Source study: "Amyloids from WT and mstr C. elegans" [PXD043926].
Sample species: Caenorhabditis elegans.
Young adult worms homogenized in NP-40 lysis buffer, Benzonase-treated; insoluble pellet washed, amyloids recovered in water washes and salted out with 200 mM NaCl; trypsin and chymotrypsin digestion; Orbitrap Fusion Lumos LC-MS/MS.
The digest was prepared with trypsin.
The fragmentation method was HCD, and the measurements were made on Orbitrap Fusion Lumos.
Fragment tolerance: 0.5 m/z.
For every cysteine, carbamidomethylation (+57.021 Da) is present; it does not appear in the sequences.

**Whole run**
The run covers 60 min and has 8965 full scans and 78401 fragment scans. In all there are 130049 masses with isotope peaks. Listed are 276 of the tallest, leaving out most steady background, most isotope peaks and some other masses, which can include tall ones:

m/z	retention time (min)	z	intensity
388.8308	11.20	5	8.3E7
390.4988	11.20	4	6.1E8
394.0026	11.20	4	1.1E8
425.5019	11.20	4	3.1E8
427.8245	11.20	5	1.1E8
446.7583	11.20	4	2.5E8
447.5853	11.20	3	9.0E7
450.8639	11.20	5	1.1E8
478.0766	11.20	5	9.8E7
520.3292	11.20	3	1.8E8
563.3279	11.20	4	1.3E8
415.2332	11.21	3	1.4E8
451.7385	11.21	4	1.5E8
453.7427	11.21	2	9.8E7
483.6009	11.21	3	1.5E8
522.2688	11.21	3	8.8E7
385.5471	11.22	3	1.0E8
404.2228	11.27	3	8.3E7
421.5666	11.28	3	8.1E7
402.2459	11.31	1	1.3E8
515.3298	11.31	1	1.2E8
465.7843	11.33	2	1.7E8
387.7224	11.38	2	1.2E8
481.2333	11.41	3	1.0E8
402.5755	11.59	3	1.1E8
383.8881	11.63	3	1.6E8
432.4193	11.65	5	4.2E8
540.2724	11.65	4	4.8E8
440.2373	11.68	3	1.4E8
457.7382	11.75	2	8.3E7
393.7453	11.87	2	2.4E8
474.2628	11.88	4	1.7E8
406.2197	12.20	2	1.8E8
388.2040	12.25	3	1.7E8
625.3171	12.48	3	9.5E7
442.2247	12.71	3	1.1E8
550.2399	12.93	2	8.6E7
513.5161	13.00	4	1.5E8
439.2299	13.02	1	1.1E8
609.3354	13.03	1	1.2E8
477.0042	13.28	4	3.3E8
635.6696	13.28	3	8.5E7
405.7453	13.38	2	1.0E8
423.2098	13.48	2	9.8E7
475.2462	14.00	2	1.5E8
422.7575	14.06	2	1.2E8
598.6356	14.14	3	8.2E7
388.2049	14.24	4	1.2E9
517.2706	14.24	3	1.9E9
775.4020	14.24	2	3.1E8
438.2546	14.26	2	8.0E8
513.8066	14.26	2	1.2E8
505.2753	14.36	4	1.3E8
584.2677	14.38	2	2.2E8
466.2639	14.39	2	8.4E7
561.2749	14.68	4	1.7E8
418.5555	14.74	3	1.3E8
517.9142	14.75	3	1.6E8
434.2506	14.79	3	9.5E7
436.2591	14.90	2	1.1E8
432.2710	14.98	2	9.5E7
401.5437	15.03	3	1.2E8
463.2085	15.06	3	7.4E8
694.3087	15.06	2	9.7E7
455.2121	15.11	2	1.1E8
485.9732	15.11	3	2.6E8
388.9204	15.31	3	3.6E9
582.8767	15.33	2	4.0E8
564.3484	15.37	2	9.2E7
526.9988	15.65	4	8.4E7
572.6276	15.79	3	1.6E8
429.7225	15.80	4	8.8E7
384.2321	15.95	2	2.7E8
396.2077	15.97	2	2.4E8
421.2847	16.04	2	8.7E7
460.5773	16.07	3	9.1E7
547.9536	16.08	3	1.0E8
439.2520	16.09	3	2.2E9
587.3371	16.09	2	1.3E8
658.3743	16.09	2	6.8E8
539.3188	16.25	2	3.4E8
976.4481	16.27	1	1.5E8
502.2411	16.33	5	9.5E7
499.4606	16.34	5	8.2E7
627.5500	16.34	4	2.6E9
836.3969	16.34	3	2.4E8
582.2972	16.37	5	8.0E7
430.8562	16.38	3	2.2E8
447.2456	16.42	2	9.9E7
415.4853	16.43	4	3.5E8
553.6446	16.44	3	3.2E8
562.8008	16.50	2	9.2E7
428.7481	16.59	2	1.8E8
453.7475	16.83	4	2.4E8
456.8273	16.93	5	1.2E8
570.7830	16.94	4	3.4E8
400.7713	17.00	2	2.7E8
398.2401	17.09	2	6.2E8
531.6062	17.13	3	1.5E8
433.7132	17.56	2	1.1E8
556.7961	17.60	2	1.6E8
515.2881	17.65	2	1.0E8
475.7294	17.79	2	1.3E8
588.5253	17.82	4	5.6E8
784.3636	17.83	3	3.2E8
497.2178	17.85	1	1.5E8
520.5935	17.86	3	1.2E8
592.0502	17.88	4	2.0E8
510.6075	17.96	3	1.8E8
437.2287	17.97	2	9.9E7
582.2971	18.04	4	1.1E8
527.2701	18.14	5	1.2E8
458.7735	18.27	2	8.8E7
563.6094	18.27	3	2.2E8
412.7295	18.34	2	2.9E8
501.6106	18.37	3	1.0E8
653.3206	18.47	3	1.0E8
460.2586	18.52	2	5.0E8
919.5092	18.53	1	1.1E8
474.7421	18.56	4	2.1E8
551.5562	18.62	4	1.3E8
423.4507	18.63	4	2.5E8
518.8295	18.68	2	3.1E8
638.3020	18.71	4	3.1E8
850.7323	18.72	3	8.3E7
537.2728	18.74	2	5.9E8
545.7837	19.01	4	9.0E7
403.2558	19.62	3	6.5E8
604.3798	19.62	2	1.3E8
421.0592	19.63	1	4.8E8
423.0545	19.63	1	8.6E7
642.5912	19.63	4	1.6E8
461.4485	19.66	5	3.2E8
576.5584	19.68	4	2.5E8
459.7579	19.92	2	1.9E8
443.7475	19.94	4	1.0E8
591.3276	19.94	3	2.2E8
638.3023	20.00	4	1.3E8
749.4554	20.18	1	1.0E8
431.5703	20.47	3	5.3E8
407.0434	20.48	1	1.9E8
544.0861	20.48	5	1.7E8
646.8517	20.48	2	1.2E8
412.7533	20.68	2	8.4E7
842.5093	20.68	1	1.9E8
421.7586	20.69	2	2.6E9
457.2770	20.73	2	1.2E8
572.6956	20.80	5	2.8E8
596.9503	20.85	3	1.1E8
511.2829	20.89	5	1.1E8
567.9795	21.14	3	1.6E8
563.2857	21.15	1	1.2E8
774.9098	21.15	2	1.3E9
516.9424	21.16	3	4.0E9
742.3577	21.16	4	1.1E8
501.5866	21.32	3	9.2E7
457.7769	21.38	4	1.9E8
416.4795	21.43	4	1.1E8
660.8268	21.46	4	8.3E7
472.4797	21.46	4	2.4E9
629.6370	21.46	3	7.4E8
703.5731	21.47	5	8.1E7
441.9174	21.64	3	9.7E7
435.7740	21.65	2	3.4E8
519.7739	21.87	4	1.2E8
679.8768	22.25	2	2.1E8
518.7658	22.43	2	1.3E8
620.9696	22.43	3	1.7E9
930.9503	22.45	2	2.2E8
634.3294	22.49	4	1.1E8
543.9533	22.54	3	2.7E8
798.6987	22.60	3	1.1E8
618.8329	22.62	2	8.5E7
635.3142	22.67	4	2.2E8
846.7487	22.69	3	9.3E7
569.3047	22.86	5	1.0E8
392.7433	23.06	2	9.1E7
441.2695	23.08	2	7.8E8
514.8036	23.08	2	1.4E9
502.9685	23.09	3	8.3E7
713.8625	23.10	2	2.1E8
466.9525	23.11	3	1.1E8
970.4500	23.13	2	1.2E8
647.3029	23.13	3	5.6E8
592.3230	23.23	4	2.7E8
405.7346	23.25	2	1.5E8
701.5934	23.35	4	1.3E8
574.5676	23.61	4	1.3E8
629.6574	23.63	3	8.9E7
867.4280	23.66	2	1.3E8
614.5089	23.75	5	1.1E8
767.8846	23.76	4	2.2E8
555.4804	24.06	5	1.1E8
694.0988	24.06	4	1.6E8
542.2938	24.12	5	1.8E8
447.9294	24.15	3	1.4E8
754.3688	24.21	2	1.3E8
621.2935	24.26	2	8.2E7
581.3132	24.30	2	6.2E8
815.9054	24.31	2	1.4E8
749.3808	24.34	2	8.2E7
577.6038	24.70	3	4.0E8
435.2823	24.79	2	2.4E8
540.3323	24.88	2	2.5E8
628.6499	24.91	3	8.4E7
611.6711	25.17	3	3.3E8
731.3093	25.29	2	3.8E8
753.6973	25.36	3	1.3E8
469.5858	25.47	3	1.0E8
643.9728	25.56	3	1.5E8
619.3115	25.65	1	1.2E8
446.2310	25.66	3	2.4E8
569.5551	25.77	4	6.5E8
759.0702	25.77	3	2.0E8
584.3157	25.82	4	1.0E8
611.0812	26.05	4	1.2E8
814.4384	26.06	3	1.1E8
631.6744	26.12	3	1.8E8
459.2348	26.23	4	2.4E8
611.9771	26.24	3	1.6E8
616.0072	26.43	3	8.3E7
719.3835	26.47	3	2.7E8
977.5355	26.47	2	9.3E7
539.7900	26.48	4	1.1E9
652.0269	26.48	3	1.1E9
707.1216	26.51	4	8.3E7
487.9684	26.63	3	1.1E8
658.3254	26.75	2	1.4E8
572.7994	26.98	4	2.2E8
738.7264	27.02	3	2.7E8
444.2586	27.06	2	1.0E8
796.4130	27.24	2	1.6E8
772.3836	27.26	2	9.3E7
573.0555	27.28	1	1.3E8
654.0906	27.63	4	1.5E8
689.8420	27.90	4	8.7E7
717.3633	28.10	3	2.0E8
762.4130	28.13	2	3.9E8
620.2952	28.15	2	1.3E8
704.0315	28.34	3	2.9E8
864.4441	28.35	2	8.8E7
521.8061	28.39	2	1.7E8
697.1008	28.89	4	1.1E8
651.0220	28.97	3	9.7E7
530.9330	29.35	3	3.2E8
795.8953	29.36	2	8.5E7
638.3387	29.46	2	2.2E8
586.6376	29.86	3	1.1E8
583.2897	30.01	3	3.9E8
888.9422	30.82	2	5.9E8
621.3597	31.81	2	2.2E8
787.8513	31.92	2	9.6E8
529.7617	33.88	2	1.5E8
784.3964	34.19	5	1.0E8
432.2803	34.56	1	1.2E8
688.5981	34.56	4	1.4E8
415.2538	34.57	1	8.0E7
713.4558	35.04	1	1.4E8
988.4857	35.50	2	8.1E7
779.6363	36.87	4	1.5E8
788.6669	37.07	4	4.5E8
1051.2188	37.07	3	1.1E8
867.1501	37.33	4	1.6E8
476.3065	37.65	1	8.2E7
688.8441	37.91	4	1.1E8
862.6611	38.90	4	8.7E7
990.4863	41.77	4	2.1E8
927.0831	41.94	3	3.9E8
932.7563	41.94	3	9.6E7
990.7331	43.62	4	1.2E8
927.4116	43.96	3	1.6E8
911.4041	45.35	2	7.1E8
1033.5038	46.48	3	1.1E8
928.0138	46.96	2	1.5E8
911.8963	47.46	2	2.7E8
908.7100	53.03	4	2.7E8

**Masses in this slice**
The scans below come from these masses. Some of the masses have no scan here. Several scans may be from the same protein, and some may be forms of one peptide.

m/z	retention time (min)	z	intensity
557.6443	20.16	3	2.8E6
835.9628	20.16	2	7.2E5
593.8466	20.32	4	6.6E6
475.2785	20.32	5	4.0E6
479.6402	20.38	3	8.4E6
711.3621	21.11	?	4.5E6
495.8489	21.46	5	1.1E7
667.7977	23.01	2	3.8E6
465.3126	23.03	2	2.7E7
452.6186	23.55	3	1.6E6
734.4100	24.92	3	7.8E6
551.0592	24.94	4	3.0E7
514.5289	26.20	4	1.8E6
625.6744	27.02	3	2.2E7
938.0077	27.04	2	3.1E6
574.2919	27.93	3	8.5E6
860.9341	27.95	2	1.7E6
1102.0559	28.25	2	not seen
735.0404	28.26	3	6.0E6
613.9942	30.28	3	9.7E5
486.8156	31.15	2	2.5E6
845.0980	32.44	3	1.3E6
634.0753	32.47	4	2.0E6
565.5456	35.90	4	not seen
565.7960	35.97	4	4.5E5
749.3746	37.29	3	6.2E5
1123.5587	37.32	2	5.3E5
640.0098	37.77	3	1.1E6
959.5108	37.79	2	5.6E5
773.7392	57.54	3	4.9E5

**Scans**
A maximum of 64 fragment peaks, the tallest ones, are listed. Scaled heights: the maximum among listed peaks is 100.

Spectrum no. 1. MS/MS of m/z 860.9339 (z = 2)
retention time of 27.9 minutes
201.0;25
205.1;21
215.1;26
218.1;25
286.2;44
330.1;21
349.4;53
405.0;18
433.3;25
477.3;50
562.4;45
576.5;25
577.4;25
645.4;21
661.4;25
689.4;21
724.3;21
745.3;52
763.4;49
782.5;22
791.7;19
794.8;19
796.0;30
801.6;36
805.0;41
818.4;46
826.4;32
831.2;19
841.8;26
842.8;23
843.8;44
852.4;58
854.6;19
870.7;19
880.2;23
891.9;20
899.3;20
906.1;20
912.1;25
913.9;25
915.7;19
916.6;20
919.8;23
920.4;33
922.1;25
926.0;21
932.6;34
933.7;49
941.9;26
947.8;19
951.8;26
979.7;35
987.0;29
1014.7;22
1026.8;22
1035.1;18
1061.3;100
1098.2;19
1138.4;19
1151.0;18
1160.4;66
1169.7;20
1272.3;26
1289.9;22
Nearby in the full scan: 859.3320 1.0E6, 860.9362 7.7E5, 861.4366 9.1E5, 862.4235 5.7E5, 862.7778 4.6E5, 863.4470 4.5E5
First choice: MTAEEVQDQIVKMAK (99%)
Protein: Small ribosomal subunit protein uS15 (rps-13, P51404)
Fragment matches: 205.1 (a(2)) | 215.1 (b(2)-H2O) | 218.1 (y(2)) | 286.2 (b(3)-H2O) | 349.4 (y(3)) | 433.3 (b(4)) | 477.3 (y(4)) | 562.4 (b(5)) | 576.5 (y(5)) | 661.4 (b(6)) | 689.4 (y(6)) | 745.3 (y(13) 2+) | 852.4 (prec-H2O 2+) | 932.6 (y(8))

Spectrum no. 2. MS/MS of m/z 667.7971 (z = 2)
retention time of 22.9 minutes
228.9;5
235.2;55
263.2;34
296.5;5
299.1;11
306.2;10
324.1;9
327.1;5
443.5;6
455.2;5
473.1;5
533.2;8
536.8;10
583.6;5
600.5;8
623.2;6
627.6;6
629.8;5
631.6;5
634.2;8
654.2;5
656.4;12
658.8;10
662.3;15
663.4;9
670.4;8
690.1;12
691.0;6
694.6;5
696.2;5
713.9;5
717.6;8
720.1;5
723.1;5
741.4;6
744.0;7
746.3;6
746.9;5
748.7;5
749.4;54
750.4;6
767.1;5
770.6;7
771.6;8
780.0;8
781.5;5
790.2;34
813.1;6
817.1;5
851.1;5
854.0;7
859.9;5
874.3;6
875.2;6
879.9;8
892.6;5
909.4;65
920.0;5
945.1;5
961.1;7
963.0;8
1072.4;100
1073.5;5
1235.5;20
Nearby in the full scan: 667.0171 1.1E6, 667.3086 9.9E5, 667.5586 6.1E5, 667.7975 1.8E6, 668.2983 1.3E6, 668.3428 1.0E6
First choice: VYYCSENLMR (99%)
Protein: 60S ribosome subunit biogenesis protein NIP7 homolog (C43E11.9, P91154)
Fragment matches: 235.2 (a(2)) | 263.2 (b(2)) | 306.2 (y(2)) | 455.2 (y(7) 2+) | 533.2 (y(4)) | 536.8 (y(8) 2+) | 658.8 (prec-H2O 2+) | 662.3 (y(5)) | 749.4 (y(6)) | 750.4 (y(6) isotope) | 909.4 (y(7)) | 1072.4 (y(8)) | 1073.5 (y(8) isotope) | 1235.5 (y(9))

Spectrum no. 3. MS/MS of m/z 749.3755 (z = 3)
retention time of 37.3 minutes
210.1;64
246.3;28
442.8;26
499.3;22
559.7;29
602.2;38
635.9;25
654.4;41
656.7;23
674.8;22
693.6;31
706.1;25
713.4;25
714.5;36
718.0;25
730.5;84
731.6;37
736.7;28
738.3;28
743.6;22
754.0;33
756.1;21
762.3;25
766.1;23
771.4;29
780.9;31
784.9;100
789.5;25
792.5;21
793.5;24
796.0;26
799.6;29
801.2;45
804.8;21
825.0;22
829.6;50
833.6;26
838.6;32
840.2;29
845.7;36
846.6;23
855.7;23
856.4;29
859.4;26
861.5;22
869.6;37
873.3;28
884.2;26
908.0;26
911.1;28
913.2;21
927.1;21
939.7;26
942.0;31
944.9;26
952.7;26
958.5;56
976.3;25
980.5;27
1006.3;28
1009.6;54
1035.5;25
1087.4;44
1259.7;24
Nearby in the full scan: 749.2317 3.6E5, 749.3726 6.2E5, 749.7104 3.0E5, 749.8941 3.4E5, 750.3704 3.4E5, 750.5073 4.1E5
First choice: SVPSWQK[Carbamyl]MTAEEVQDQIVK (90%)
Protein: Small ribosomal subunit protein uS15 (rps-13, P51404)
Fragment matches: 246.3 (y(2)) | 602.2 (y(5)) | 635.9 (b(11)-H2O 2+) | 713.4 (y(6)-NH3) | 730.5 (y(6)) | 731.6 (y(6) isotope) | 743.6 (prec-H2O 3+) | 829.6 (y(7)) | 845.7 (y(14) 2+) | 856.4 (b(7)) | 944.9 (b(16) 2+) | 958.5 (y(8)) | 1087.4 (y(9)) | 1259.7 (y(11))

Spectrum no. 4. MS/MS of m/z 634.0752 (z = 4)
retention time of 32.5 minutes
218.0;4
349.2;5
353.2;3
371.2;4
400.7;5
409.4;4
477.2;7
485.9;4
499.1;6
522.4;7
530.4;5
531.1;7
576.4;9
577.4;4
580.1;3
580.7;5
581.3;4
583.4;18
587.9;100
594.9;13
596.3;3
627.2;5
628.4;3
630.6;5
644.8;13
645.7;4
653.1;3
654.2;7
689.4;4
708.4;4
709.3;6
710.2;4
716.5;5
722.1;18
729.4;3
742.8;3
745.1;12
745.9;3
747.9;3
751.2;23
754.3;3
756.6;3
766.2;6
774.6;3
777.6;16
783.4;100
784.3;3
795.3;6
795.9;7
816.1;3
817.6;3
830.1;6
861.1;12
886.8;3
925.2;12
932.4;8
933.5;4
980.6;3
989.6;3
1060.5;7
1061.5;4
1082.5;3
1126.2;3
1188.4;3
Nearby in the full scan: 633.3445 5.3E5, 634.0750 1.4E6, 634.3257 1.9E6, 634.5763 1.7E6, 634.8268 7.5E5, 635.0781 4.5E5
Compared with scan 1, the neutral mass is about 812.42 Da heavier. The peaks in common include that scan's y(2), y(3), y(4), y(5), y(6), y(8) and y(13) 2+.
First choice: SVPSWQKMTAEEVQDQIVKMAK (99%)
Protein: Small ribosomal subunit protein uS15 (rps-13, P51404)
Fragment matches: 218.0 (y(2)) | 349.2 (y(3)) | 353.2 (b(4)-H2O) | 371.2 (b(4)) | 477.2 (y(4)) | 576.4 (y(5)) | 577.4 (y(5) isotope) | 644.8 (y(11) 2+) | 689.4 (y(6)) | 722.1 (y(18) 3+) | 745.1 (y(13) 2+) | 751.2 (y(19) 3+) | 783.4 (y(20) 3+) | 861.1 (y(15) 2+) | 925.2 (y(16) 2+) | 932.4 (y(8)) | 933.5 (y(8) isotope) | 1060.5 (y(9)) | 1061.5 (y(9) isotope)

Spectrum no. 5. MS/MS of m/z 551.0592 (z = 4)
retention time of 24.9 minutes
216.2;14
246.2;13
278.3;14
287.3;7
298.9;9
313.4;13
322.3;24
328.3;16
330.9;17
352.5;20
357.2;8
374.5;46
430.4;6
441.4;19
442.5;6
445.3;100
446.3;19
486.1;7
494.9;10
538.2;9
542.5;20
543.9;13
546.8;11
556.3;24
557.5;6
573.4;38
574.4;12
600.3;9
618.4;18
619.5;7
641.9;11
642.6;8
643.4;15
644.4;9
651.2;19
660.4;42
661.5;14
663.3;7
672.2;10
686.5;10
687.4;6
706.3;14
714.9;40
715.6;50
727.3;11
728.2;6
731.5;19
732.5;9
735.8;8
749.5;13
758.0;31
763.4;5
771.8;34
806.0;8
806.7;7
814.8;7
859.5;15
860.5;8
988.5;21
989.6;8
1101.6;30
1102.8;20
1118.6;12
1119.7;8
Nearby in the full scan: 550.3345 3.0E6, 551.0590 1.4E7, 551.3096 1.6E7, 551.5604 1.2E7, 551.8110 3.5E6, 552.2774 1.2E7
First choice: LGRGFSLQELKAAGISQAQAR (99%)
Protein: Large ribosomal subunit protein eL13 (rpl-13, P91128)
Fragment matches: 246.2 (y(2)) | 287.3 (y(5) 2+) | 330.9 (y(6) 2+) | 357.2 (y(3)-NH3) | 430.4 (b(8) 2+) | 445.3 (y(4)) | 446.3 (y(4) isotope) | 494.9 (b(9) 2+) | 542.5 (b(10)-H2O 2+ or y(11)-NH3 2+) | 546.8 (prec-H2O 4+) | 556.3 (y(5)-NH3) | 557.5 (y(5)-NH3 isotope) | 573.4 (y(5)) | 574.4 (y(5) isotope) | 618.4 (b(6)) | 619.5 (b(6) isotope) | 643.4 (y(6)-NH3) | 651.2 (b(12) 2+) | 660.4 (y(6)) | 661.5 (y(6) isotope) | 672.2 (y(13) 2+) | 686.5 (b(13) 2+) | 714.9 (b(14) 2+) | 731.5 (b(7)) | 732.5 (b(7) isotope) | 735.8 (y(14) 2+) | 771.8 (b(15) 2+) | 806.0 (b(16)-H2O 2+) | 859.5 (b(8)) | 860.5 (b(8) isotope) | 988.5 (b(9)) | 989.6 (b(9) isotope) | 1101.6 (b(10)) | 1102.8 (b(10) isotope)

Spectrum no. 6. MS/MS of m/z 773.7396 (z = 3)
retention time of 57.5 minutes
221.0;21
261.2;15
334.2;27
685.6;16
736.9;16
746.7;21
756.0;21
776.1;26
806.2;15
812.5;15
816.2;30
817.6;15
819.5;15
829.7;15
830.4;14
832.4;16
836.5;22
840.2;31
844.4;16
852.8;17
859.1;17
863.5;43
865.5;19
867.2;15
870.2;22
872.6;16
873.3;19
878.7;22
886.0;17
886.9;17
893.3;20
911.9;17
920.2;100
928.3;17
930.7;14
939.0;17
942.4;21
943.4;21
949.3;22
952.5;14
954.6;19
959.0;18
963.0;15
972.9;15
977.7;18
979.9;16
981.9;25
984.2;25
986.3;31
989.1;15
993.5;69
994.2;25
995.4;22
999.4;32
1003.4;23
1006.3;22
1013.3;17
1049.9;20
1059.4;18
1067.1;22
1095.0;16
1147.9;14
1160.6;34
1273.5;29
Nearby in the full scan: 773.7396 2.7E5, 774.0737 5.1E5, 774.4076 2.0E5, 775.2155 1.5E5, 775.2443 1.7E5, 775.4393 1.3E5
First choice: GYIFIDEAHITEALTWLAQK (95%)
Protein: Alpha-2-macroglobulin (A2M, Q7SIH1, Bos taurus), a common contaminant
Fragment matches: 221.0 (b(2)) | 334.2 (b(3)) | 806.2 (y(14) 2+) | 863.5 (y(15) 2+) | 920.2 (y(16) 2+) | 930.7 (y(8) or b(16) 2+) | 993.5 (y(17) 2+) | 1049.9 (y(18) 2+) | 1059.4 (y(9)) | 1160.6 (y(10)) | 1273.5 (y(11))

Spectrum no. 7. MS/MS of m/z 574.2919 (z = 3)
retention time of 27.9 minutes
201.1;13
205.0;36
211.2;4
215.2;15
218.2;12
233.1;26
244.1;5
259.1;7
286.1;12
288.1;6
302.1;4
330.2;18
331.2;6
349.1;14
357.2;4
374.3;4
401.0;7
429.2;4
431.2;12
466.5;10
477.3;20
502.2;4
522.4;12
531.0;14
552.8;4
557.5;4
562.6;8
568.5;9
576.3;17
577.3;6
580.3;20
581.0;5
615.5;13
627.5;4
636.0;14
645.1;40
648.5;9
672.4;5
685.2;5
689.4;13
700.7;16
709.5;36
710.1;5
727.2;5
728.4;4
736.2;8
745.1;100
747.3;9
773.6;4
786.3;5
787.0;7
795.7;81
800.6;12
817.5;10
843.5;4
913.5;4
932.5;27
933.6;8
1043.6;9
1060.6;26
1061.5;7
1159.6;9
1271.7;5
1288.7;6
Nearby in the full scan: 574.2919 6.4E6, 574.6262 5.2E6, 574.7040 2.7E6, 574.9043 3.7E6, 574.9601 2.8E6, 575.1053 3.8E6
The same neutral mass as scan 1, at another charge and at about the same time. Recurring here: scan 1's y(2), y(3), y(4), y(5), y(6), y(8) and y(13) 2+.
First choice: MTAEEVQDQIVKMAK (99%)
Protein: Small ribosomal subunit protein uS15 (rps-13, P51404)
Fragment matches: 201.1 (y(2)-NH3) | 205.0 (a(2)) | 215.2 (b(2)-H2O) | 218.2 (y(2)) | 233.1 (b(2)) | 286.1 (b(3)-H2O) | 349.1 (y(3)) | 477.3 (y(4)) | 531.0 (y(9) 2+) | 568.5 (prec-H2O 3+) | 576.3 (y(5)) | 577.3 (y(5) isotope) | 580.3 (y(10) 2+) | 636.0 (y(11)-H2O 2+) | 645.1 (y(11) 2+) | 672.4 (y(6)-NH3) | 689.4 (y(6)) | 709.5 (y(12) 2+) | 745.1 (y(13) 2+) | 795.7 (y(14) 2+) | 817.5 (y(7)) | 932.5 (y(8)) | 933.6 (y(8) isotope) | 1043.6 (y(9)-NH3) | 1060.6 (y(9)) | 1061.5 (y(9) isotope) | 1159.6 (y(10)) | 1271.7 (y(11)-NH3) | 1288.7 (y(11))

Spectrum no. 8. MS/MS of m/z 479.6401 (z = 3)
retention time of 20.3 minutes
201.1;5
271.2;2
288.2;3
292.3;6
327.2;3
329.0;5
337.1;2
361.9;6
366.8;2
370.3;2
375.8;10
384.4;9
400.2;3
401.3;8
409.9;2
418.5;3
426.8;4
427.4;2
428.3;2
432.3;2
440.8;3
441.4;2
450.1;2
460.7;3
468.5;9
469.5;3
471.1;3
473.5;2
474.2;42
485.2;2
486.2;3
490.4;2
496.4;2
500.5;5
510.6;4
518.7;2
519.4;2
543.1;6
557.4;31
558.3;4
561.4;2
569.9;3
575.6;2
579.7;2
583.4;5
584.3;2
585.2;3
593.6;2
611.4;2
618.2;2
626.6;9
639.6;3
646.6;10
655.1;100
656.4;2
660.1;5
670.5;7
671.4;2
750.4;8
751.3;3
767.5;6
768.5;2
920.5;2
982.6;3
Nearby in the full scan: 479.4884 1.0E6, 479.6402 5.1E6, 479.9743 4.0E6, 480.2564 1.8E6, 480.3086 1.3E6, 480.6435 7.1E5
First choice: KGLRPSQIGVILR (99%)
Protein: Small ribosomal subunit protein uS15 (rps-13, P51404)
Fragment matches: 288.2 (y(2)) | 384.4 (b(7) 2+ or y(3)-NH3) | 401.3 (y(3)) | 427.4 (a(4)) | 440.8 (b(8) 2+) | 500.5 (y(4)) | 557.4 (y(5)) | 558.3 (y(5) isotope) | 569.9 (y(10) 2+) | 626.6 (y(11) 2+) | 639.6 (b(6)) | 655.1 (y(12) 2+) | 670.5 (y(6)) | 671.4 (y(6) isotope) | 767.5 (b(7)) | 768.5 (b(7) isotope) | 982.6 (y(9))

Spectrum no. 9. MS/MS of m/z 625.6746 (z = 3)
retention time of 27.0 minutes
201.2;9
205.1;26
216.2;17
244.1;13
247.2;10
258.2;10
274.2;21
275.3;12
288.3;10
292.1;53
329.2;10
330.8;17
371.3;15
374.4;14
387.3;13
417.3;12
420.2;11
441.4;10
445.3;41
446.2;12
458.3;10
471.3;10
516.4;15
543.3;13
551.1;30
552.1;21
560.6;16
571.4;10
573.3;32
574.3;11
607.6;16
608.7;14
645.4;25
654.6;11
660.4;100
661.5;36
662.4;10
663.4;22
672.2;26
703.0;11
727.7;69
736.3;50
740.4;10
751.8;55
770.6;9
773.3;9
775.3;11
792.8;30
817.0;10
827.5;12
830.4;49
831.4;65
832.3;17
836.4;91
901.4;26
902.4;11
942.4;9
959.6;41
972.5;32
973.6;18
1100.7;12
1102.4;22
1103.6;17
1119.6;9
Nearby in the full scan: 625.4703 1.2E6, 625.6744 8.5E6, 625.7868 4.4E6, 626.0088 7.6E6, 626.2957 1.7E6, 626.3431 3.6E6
Against scan 5, this peptide measures about 326.21 Da lighter. The peaks in common include scan 5's y(4), y(5), y(6), y(6) 2+, y(13) 2+ and y(14) 2+. Moved by the same mass: that scan's b(6) to 292.1 (b(3) here), b(10) to 775.3 (b(7) here).
First choice: GFSLQELKAAGISQAQAR (99%)
Protein: Large ribosomal subunit protein eL13 (rpl-13, P91128)
Fragment matches: 205.1 (b(2)) | 274.2 (b(3)-H2O) | 292.1 (b(3)) | 330.8 (y(6) 2+) | 374.4 (y(3)) | 387.3 (b(4)-H2O or y(7) 2+) | 445.3 (y(4)) | 446.2 (y(4) isotope) | 551.1 (y(11) 2+) | 573.3 (y(5)) | 574.3 (y(5) isotope) | 607.6 (y(12) 2+) | 660.4 (y(6)) | 661.5 (y(6) isotope) | 672.2 (y(13) 2+) | 736.3 (y(14) 2+) | 751.8 (b(15) 2+) | 773.3 (y(7)) | 775.3 (b(7)) | 792.8 (y(15) 2+) | 830.4 (y(8)) | 836.4 (y(16) 2+) | 901.4 (y(9)) | 902.4 (y(9) isotope) | 972.5 (y(10)) | 973.6 (y(10) isotope) | 1100.7 (y(11)) | 1102.4 (b(11)) | 1103.6 (b(11) isotope)

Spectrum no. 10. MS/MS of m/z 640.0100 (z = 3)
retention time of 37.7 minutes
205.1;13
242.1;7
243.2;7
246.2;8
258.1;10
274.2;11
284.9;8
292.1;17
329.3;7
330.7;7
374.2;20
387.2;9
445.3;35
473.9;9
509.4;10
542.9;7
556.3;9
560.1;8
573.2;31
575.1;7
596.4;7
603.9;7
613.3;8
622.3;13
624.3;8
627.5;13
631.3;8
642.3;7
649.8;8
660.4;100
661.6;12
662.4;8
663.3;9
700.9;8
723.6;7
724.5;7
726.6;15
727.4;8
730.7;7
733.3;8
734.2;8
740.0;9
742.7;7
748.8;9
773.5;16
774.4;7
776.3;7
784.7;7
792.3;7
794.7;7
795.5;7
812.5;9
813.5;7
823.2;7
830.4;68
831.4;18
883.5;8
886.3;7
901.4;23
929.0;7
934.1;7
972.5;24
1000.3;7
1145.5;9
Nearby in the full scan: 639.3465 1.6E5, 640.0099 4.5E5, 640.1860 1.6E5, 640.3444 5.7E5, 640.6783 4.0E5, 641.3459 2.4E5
Compared with scan 9, the neutral mass is about 43.01 Da heavier. Shared peaks include scan 9's y(3), y(4), y(6), y(6) 2+, y(7), y(8), y(9) and y(10). Shifted by that mass: scan 9's b(11) to 1145.5.
First choice: GFSLQELK[Carbamyl]AAGISQAQAR (90%)
Protein: Large ribosomal subunit protein eL13 (rpl-13, P91128)
Fragment matches: 205.1 (b(2)) | 246.2 (y(2)) | 292.1 (b(3)) | 330.7 (y(6) 2+) | 374.2 (y(3)) | 387.2 (b(4)-H2O or y(7) 2+) | 445.3 (y(4)) | 473.9 (b(8) 2+) | 509.4 (b(9) 2+) | 556.3 (y(5)-NH3) | 573.2 (y(5) or b(11) 2+) | 642.3 (y(6)-H2O) | 660.4 (y(6)) | 661.6 (y(6) isotope) | 748.8 (y(14)-NH3 2+ or y(14)-H2O 2+) | 773.5 (y(7)) | 774.4 (y(7) isotope) | 812.5 (y(8)-H2O) | 830.4 (y(8)) | 831.4 (y(8) isotope) | 901.4 (y(9)) | 972.5 (y(10)) | 1145.5 (b(11))

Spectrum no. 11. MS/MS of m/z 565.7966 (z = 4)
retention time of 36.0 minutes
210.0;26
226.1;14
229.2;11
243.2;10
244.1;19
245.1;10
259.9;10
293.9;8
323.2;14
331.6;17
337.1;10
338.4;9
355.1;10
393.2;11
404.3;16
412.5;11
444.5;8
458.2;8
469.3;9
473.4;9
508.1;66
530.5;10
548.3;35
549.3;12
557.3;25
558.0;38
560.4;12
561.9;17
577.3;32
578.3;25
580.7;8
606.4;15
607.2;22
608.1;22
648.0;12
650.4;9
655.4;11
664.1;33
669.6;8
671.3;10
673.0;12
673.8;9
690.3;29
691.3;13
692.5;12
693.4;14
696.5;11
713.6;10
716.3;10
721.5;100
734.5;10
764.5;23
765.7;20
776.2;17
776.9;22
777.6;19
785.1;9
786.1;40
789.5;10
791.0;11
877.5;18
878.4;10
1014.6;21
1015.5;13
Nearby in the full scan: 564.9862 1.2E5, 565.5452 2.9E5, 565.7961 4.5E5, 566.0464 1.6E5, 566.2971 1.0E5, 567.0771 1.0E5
First choice: NKYGNIEDLVVHLNFVCPK as its M+1 isotope (90%); or NKYGNIEDLVVHLN[Deamidated]FVCPK (5%)
Protein: Alkyldihydroxyacetonephosphate synthase (ads-1, O45218)
Fragment matches (best match): 226.1 (b(2)-NH3 or y(2)-H2O) | 243.2 (b(2)) | 244.1 (y(2)) | 404.3 (y(3)) | 508.1 (y(8) 2+) | 557.3 (y(9) 2+) | 577.3 (b(5)) | 607.2 (y(10) 2+) | 650.4 (y(5)) | 690.3 (b(6)) | 691.3 (b(6) isotope) | 764.5 (y(6)) | 877.5 (y(7)) | 878.4 (y(7) isotope) | 1014.6 (y(8)) | 1015.5 (y(8) isotope)

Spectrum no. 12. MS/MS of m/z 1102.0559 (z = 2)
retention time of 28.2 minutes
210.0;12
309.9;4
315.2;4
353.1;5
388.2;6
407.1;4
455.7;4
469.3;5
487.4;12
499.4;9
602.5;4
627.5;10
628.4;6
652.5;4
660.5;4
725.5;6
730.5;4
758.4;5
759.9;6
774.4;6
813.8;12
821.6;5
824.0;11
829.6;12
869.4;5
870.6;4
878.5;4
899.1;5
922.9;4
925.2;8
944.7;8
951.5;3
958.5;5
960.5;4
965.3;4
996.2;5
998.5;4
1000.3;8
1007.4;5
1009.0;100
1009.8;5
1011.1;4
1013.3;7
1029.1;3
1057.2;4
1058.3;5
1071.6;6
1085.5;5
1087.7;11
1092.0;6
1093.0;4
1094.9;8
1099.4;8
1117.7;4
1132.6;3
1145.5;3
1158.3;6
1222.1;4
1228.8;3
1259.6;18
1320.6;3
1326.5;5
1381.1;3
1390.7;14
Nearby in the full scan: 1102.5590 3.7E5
Relative to scan 3, this peptide measures about 43.01 Da lighter. Recurring here: scan 3's y(5), y(6), y(7), y(8), y(9) and y(11). Shifted by that mass, divided by the ion's charge: that scan's b(7) to 813.8, y(14) 2+ to 824.0.
First choice: SVPSWQKMTAEEVQDQIVK (99%)
Protein: Small ribosomal subunit protein uS15 (rps-13, P51404)
Fragment matches: 353.1 (b(4)-H2O) | 469.3 (y(4)-H2O) | 487.4 (y(4)) | 602.5 (y(5)) | 730.5 (y(6)) | 759.9 (y(13) 2+) | 813.8 (b(7)) | 824.0 (y(14) 2+) | 829.6 (y(7)) | 944.7 (b(8)) | 958.5 (y(8)) | 960.5 (y(16) 2+) | 1000.3 (y(17)-H2O 2+) | 1009.0 (y(17) 2+) | 1087.7 (y(9)) | 1259.6 (y(11)) | 1390.7 (y(12))

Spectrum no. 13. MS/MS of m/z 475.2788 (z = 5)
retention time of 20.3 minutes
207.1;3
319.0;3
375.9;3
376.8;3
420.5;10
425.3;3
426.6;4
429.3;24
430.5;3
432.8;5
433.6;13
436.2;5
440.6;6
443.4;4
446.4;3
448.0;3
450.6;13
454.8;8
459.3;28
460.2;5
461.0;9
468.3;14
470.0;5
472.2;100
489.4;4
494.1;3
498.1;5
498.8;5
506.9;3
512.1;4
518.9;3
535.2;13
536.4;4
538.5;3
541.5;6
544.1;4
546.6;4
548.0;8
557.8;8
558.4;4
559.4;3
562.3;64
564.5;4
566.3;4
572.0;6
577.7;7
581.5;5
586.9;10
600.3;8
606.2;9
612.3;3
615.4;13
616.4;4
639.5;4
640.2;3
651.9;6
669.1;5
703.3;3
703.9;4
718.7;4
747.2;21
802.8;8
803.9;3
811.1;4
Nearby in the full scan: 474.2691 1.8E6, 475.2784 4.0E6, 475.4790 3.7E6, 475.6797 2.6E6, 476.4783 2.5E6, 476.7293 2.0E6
First choice: KGLRPSQIGVILRDSHGVGQVR (99%)
Protein: Small ribosomal subunit protein uS15 (rps-13, P51404)
Fragment matches: 420.5 (y(8) 2+) | 459.3 (y(4)) | 460.2 (y(4) isotope) | 558.4 (y(5)) | 586.9 (b(16) 3+) | 615.4 (y(6)) | 616.4 (y(6) isotope) | 639.5 (b(6)) | 747.2 (y(14) 2+)

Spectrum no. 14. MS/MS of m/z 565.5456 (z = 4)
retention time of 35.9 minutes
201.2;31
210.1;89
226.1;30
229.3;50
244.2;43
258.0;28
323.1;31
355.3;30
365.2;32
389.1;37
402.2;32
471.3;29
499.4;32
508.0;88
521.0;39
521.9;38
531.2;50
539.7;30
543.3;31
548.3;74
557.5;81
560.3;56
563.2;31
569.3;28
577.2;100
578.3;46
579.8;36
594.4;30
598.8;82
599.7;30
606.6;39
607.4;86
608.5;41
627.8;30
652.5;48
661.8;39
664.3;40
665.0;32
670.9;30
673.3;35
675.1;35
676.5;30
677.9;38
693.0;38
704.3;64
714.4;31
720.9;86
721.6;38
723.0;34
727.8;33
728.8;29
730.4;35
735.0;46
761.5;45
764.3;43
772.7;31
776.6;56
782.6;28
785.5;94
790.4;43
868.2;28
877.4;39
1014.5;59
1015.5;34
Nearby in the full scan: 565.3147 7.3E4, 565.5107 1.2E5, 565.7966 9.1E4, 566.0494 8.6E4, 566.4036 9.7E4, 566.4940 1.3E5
First choice: NKYGNIEDLVVHLNFVCPK (99%)
Protein: Alkyldihydroxyacetonephosphate synthase (ads-1, O45218)
Fragment matches: 226.1 (b(2)-NH3 or y(2)-H2O) | 244.2 (y(2)) | 557.5 (y(9) 2+) | 577.2 (b(5)) | 578.3 (b(5) isotope) | 720.9 (y(12) 2+) | 764.3 (y(6)) | 785.5 (y(13) 2+) | 877.4 (y(7)) | 1014.5 (y(8)) | 1015.5 (y(8) isotope)

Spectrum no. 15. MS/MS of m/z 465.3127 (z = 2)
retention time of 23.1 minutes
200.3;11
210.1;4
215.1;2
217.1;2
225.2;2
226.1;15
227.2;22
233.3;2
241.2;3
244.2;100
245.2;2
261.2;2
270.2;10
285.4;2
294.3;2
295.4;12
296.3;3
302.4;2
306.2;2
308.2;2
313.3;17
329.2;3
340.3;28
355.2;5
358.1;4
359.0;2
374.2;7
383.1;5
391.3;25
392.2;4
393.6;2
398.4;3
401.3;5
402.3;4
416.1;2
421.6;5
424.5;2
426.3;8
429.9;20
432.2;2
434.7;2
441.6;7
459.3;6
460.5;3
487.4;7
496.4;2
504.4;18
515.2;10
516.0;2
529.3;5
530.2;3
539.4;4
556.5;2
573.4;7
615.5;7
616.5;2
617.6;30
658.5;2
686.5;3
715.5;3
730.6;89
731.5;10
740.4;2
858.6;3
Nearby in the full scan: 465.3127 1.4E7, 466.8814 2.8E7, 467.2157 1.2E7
First choice: AKLILFPK (99%)
Protein: Large ribosomal subunit protein eL13 (rpl-13, P91128)
Fragment matches: 200.3 (b(2)) | 226.1 (y(2)-H2O) | 227.2 (y(2)-NH3) | 244.2 (y(2)) | 270.2 (b(5) 2+) | 295.4 (b(3)-H2O) | 313.3 (b(3)) | 374.2 (y(3)-NH3) | 391.3 (y(3)) | 392.2 (y(3) isotope) | 398.4 (a(4)) | 426.3 (b(4)) | 429.9 (y(7) 2+) | 487.4 (y(4)-NH3) | 504.4 (y(4)) | 539.4 (b(5)) | 617.6 (y(5)) | 686.5 (b(6)) | 730.6 (y(6)) | 731.5 (y(6) isotope) | 858.6 (y(7))

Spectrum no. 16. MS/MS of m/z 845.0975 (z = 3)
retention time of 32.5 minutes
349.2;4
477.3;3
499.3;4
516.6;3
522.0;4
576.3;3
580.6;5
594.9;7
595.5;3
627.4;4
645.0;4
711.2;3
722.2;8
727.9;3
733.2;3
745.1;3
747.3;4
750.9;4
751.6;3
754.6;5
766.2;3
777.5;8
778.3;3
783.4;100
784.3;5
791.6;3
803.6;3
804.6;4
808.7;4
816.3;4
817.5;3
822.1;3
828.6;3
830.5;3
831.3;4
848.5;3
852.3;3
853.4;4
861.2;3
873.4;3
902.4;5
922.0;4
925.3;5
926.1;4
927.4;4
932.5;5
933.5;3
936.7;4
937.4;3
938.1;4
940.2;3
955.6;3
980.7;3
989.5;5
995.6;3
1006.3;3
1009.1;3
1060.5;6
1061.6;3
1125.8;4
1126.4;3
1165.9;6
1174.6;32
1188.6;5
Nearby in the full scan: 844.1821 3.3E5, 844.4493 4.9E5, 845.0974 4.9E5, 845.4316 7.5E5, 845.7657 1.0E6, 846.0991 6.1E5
The same neutral mass as scan 4, at another charge and at about the same time. Shared peaks include scan 4's y(3), y(4), y(5), y(8), y(9) and y(20) 3+.
First choice: SVPSWQKMTAEEVQDQIVKMAK (99%)
Protein: Small ribosomal subunit protein uS15 (rps-13, P51404)
Fragment matches: 349.2 (y(3)) | 477.3 (y(4)) | 576.3 (y(5)) | 783.4 (y(20) 3+) | 932.5 (y(8)) | 933.5 (y(8) isotope) | 1060.5 (y(9)) | 1061.6 (y(9) isotope) | 1174.6 (y(20) 2+)

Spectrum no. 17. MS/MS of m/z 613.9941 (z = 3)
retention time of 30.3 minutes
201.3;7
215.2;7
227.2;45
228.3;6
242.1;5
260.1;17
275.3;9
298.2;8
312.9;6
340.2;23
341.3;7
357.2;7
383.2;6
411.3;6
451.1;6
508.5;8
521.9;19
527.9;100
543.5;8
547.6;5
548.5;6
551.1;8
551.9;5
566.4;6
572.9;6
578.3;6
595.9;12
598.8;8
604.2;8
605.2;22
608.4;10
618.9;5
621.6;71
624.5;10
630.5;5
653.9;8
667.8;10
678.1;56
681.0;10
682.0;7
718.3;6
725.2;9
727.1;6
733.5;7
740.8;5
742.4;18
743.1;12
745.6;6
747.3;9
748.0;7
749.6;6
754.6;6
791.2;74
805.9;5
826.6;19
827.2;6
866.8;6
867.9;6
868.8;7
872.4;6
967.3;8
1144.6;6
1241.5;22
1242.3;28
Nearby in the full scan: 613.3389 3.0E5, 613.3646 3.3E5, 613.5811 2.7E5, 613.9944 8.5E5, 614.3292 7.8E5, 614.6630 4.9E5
First choice: GMAPELPEDLYHLVKK (99%)
Protein: Small ribosomal subunit protein uS15 (rps-13, P51404)
Fragment matches: 242.1 (b(3)-H2O) | 260.1 (b(3)) | 275.3 (y(2)) | 312.9 (y(5) 2+) | 357.2 (b(4)) | 508.5 (y(8) 2+) | 572.9 (y(9) 2+) | 608.4 (prec-H2O 3+) | 621.6 (y(10) 2+) | 624.5 (y(5)) | 678.1 (y(11) 2+) | 742.4 (y(12) 2+) | 791.2 (y(13) 2+) | 826.6 (y(14) 2+) | 1144.6 (y(9)) | 1241.5 (y(10))

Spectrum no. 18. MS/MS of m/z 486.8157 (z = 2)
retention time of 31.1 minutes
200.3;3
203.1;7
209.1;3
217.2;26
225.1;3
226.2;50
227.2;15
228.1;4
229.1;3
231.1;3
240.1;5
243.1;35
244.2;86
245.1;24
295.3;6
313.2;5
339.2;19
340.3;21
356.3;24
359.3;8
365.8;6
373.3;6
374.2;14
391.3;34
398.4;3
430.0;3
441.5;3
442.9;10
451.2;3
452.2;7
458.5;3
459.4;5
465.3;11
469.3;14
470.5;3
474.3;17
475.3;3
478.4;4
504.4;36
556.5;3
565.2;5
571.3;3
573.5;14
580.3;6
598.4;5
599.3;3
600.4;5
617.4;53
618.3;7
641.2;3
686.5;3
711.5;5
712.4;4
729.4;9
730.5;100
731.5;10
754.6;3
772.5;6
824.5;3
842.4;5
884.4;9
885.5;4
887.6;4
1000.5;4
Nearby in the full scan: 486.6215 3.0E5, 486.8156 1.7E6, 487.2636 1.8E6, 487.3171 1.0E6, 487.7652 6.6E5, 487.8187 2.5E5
Against scan 15, this peptide measures about 43.01 Da heavier. The peaks in common include scan 15's y(2), y(3), y(4), y(5) and y(6). Moved by the same mass: scan 15's b(2) to 243.1, b(3) to 356.3, b(4) to 469.3, b(6) to 729.4.
First choice: AK[Carbamyl]LILFPK (90%)
Protein: Large ribosomal subunit protein eL13 (rpl-13, P91128)
Fragment matches: 225.1 (b(2)-H2O) | 226.2 (y(2)-H2O or b(2)-NH3) | 243.1 (b(2)) | 244.2 (y(2)) | 339.2 (b(3)-NH3) | 356.3 (b(3)) | 373.3 (y(3)-H2O) | 374.2 (y(3)-NH3) | 391.3 (y(3)) | 469.3 (b(4)) | 470.5 (b(4) isotope) | 504.4 (y(4)) | 600.4 (y(5)-NH3) | 617.4 (y(5)) | 618.3 (y(5) isotope) | 711.5 (b(6)-H2O) | 729.4 (b(6)) | 730.5 (y(6)) | 731.5 (y(6) isotope)

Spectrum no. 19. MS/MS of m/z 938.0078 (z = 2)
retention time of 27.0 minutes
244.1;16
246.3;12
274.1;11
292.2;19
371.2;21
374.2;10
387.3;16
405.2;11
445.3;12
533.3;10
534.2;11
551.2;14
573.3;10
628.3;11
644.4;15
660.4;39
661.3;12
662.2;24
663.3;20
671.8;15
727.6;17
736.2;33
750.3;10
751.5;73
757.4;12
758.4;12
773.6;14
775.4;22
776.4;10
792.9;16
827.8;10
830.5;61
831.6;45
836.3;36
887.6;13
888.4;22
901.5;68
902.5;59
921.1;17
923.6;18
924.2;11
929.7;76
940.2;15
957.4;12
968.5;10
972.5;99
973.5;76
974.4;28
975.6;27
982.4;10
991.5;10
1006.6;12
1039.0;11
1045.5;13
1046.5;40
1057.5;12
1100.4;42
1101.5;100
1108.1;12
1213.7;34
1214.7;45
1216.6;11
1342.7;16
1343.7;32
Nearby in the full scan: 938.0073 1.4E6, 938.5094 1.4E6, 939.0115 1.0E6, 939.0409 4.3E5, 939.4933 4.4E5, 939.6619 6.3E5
Same neutral mass as scan 9, at another charge and at about the same time. The peaks in common include scan 9's y(7), y(8), y(9), y(10), y(11), y(13) 2+, y(14) 2+ and y(16) 2+.
First choice: GFSLQELKAAGISQAQAR (99%)
Protein: Large ribosomal subunit protein eL13 (rpl-13, P91128)
Fragment matches: 246.3 (y(2)) | 274.1 (b(3)-H2O) | 292.2 (b(3)) | 374.2 (y(3)) | 387.3 (b(4)-H2O) | 405.2 (b(4)) | 445.3 (y(4)) | 533.3 (b(5)) | 573.3 (y(5)) | 644.4 (b(6)-H2O) | 660.4 (y(6)) | 661.3 (y(6) isotope) | 662.2 (b(6)) | 671.8 (y(13) 2+) | 736.2 (y(14) 2+) | 751.5 (b(15) 2+) | 757.4 (b(7)-H2O) | 758.4 (b(7)-NH3) | 773.6 (y(7)) | 775.4 (b(7)) | 776.4 (b(7) isotope) | 830.5 (y(8)) | 836.3 (y(16) 2+) | 901.5 (y(9)) | 972.5 (y(10)) | 973.5 (y(10) isotope) | 1045.5 (b(10)) | 1100.4 (y(11)) | 1213.7 (y(12)) | 1342.7 (y(13))

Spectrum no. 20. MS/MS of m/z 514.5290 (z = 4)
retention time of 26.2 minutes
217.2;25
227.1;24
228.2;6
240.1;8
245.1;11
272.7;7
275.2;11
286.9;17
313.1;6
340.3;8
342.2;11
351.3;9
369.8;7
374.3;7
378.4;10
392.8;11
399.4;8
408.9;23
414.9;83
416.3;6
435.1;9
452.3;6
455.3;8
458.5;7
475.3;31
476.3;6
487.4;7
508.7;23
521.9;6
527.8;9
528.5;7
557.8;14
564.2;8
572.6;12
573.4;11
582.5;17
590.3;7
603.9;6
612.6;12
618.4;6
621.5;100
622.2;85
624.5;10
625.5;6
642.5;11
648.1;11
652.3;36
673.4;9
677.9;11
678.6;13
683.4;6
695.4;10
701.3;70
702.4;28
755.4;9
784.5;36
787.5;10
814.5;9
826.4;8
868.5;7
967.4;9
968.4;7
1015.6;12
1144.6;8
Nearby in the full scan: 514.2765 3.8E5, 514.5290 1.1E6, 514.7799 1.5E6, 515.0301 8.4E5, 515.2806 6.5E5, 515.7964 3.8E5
Relative to scan 17, the neutral mass is about 215.13 Da heavier. Recurring here: that scan's y(2), y(5), y(9), y(10) 2+, y(11) 2+ and y(14) 2+. Moved by the same mass: scan 17's b(3) to 475.3 (b(5) here).
First choice: SKGMAPELPEDLYHLVKK (99%)
Protein: Small ribosomal subunit protein uS15 (rps-13, P51404)
Fragment matches: 245.1 (a(3)) | 275.2 (y(2)) | 286.9 (b(6) 2+) | 351.3 (b(7) 2+) | 374.3 (y(3)) | 414.9 (y(10) 3+) | 452.3 (y(11) 3+) | 475.3 (b(5)) | 476.3 (b(5) isotope) | 487.4 (y(4)) | 527.8 (y(13) 3+) | 621.5 (y(10) 2+) | 624.5 (y(5)) | 677.9 (y(11) 2+) | 683.4 (b(7)-H2O) | 701.3 (b(7)) | 702.4 (b(7) isotope) | 787.5 (y(6)) | 814.5 (b(8)) | 826.4 (y(14) 2+) | 1015.6 (y(8)) | 1144.6 (y(9))

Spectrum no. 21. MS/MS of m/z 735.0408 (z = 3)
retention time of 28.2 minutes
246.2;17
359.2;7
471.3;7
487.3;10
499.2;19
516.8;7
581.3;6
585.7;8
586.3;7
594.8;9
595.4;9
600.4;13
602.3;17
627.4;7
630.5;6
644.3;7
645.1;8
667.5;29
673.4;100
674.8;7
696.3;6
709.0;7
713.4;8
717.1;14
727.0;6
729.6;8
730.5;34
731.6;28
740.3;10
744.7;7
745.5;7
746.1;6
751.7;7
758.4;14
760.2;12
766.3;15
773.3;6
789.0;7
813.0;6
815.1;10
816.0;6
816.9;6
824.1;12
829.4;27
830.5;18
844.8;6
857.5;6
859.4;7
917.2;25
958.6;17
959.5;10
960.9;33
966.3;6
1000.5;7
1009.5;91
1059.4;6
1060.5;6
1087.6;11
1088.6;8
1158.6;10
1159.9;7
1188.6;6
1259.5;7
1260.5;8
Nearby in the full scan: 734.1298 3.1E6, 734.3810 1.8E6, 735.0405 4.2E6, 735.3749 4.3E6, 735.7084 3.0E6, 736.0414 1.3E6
The same neutral mass as scan 12, in a different charge state and at about the same time. Shared peaks include scan 12's y(6), y(7), y(8), y(9), y(11), y(13) 2+, y(14) 2+ and y(16) 2+.
First choice: SVPSWQKMTAEEVQDQIVK (99%)
Protein: Small ribosomal subunit protein uS15 (rps-13, P51404)
Fragment matches: 246.2 (y(2)) | 359.2 (y(3)) | 487.3 (y(4)) | 602.3 (y(5)) | 630.5 (y(11) 2+) | 673.4 (y(17) 3+) | 713.4 (y(6)-NH3) | 730.5 (y(6)) | 760.2 (y(13) 2+) | 815.1 (y(14)-H2O 2+) | 824.1 (y(14) 2+) | 829.4 (y(7)) | 830.5 (y(7) isotope) | 917.2 (y(15) 2+) | 958.6 (y(8)) | 959.5 (y(8) isotope) | 960.9 (y(16) 2+) | 1087.6 (y(9)) | 1088.6 (y(9) isotope) | 1158.6 (y(10)) | 1259.5 (y(11))

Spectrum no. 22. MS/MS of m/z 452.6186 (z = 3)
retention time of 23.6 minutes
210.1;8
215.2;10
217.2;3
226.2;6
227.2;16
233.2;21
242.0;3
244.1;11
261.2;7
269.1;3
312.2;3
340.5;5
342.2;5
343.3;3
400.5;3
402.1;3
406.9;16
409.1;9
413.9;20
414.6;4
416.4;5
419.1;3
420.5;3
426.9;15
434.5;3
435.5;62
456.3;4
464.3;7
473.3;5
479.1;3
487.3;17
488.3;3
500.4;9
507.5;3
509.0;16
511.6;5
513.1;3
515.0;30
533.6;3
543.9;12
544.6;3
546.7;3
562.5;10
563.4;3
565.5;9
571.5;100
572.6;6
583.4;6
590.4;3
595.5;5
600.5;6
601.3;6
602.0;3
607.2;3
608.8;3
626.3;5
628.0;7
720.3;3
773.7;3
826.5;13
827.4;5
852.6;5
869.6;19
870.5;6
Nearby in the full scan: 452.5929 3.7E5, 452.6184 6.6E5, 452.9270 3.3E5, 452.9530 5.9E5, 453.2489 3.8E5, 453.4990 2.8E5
First choice: LILFPK[Carbamyl]KASAPK (85%); or LILFPKK[Carbamyl]ASAPK (5%)
Protein: Large ribosomal subunit protein eL13 (rpl-13, P91128)
Fragment matches (best match): 227.2 (b(2)) | 244.1 (y(2)) | 312.2 (a(3)) | 402.1 (y(4)) | 435.5 (y(8) 2+) | 473.3 (y(5)) | 487.3 (b(4)) | 488.3 (b(4) isotope) | 509.0 (y(9) 2+) | 565.5 (y(10) 2+) | 869.6 (y(8)) | 870.5 (y(8) isotope)

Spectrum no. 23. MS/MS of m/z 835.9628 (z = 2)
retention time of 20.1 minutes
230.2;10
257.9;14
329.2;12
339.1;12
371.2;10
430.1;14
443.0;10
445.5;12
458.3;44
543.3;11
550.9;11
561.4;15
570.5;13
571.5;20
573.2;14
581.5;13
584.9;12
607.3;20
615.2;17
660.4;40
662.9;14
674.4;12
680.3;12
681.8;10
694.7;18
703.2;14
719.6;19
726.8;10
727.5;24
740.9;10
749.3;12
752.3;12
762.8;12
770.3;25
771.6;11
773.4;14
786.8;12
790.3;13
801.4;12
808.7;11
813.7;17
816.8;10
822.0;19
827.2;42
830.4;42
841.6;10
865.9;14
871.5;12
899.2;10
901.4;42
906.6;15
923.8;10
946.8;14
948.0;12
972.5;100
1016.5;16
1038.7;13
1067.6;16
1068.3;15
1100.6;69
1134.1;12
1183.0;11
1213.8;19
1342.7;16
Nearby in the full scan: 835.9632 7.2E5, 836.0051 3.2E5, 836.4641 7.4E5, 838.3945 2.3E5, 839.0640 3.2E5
Compared with scan 19, the neutral mass is about 204.09 Da lighter. The peaks in common include that scan's y(6), y(7), y(8), y(9), y(10), y(11), y(12) and y(13). Moved by the same mass: that scan's b(5) to 329.2 (b(3) here), b(6) to 458.3 (b(4) here), b(7) to 571.5 (b(5) here), b(10) to 841.6 (b(8) here).
First choice: SLQELKAAGISQAQAR (99%)
Protein: Large ribosomal subunit protein eL13 (rpl-13, P91128)
Fragment matches: 329.2 (b(3)) | 430.1 (a(4)) | 458.3 (b(4)) | 543.3 (a(5)) | 550.9 (y(11) 2+) | 571.5 (b(5)) | 573.2 (y(5)) | 660.4 (y(6)) | 752.3 (b(7)-H2O) | 770.3 (b(7)) | 773.4 (y(7)) | 827.2 (prec-H2O 2+) | 830.4 (y(8)) | 841.6 (b(8)) | 901.4 (y(9)) | 972.5 (y(10)) | 1100.6 (y(11)) | 1213.8 (y(12)) | 1342.7 (y(13))

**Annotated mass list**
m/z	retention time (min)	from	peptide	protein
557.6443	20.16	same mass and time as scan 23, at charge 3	SLQELKAAGISQAQAR	rpl-13
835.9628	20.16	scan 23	SLQELKAAGISQAQAR	rpl-13
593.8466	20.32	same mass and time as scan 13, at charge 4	KGLRPSQIGVILRDSHGVGQVR	rps-13
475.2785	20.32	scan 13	KGLRPSQIGVILRDSHGVGQVR	rps-13
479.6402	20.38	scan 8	KGLRPSQIGVILR	rps-13
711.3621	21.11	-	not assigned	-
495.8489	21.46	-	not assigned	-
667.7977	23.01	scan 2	VYYCSENLMR	C43E11.9
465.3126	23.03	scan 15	AKLILFPK	rpl-13
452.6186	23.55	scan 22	LILFPK[Carbamyl]KASAPK (site uncertain)	rpl-13
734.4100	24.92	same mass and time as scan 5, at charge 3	LGRGFSLQELKAAGISQAQAR	rpl-13
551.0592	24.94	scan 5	LGRGFSLQELKAAGISQAQAR	rpl-13
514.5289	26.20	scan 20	SKGMAPELPEDLYHLVKK	rps-13
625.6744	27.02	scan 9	GFSLQELKAAGISQAQAR	rpl-13
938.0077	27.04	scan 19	GFSLQELKAAGISQAQAR	rpl-13
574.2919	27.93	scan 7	MTAEEVQDQIVKMAK	rps-13
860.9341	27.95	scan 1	MTAEEVQDQIVKMAK	rps-13
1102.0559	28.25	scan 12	SVPSWQKMTAEEVQDQIVK	rps-13
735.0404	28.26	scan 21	SVPSWQKMTAEEVQDQIVK	rps-13
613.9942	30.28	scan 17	GMAPELPEDLYHLVKK	rps-13
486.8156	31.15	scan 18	AK[Carbamyl]LILFPK	rpl-13
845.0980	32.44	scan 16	SVPSWQKMTAEEVQDQIVKMAK	rps-13
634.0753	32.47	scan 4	SVPSWQKMTAEEVQDQIVKMAK	rps-13
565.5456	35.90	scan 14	NKYGNIEDLVVHLNFVCPK	ads-1
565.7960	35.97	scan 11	NKYGNIEDLVVHLNFVCPK as its M+1 isotope	ads-1
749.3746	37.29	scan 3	SVPSWQK[Carbamyl]MTAEEVQDQIVK	rps-13
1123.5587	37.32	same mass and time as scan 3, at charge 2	SVPSWQK[Carbamyl]MTAEEVQDQIVK	rps-13
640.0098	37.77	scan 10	GFSLQELK[Carbamyl]AAGISQAQAR	rpl-13
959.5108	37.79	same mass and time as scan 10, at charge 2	GFSLQELK[Carbamyl]AAGISQAQAR	rpl-13
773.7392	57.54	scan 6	GYIFIDEAHITEALTWLAQK	A2M of Bos taurus, a contaminant

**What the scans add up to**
- Scans 1, 3, 4, 7, 8, 12, 13, 16, 17, 20 and 21: 7 peptides of Small ribosomal subunit protein uS15 (rps-13, P51404). These scans cover residues 21-64 and 77-94 of its 151 residues.
- Scans 5, 9, 10, 15, 18, 19, 22 and 23: 5 peptides of Large ribosomal subunit protein eL13 (rpl-13, P91128). These scans cover residues 72-92 and 122-135 of its 207 residues.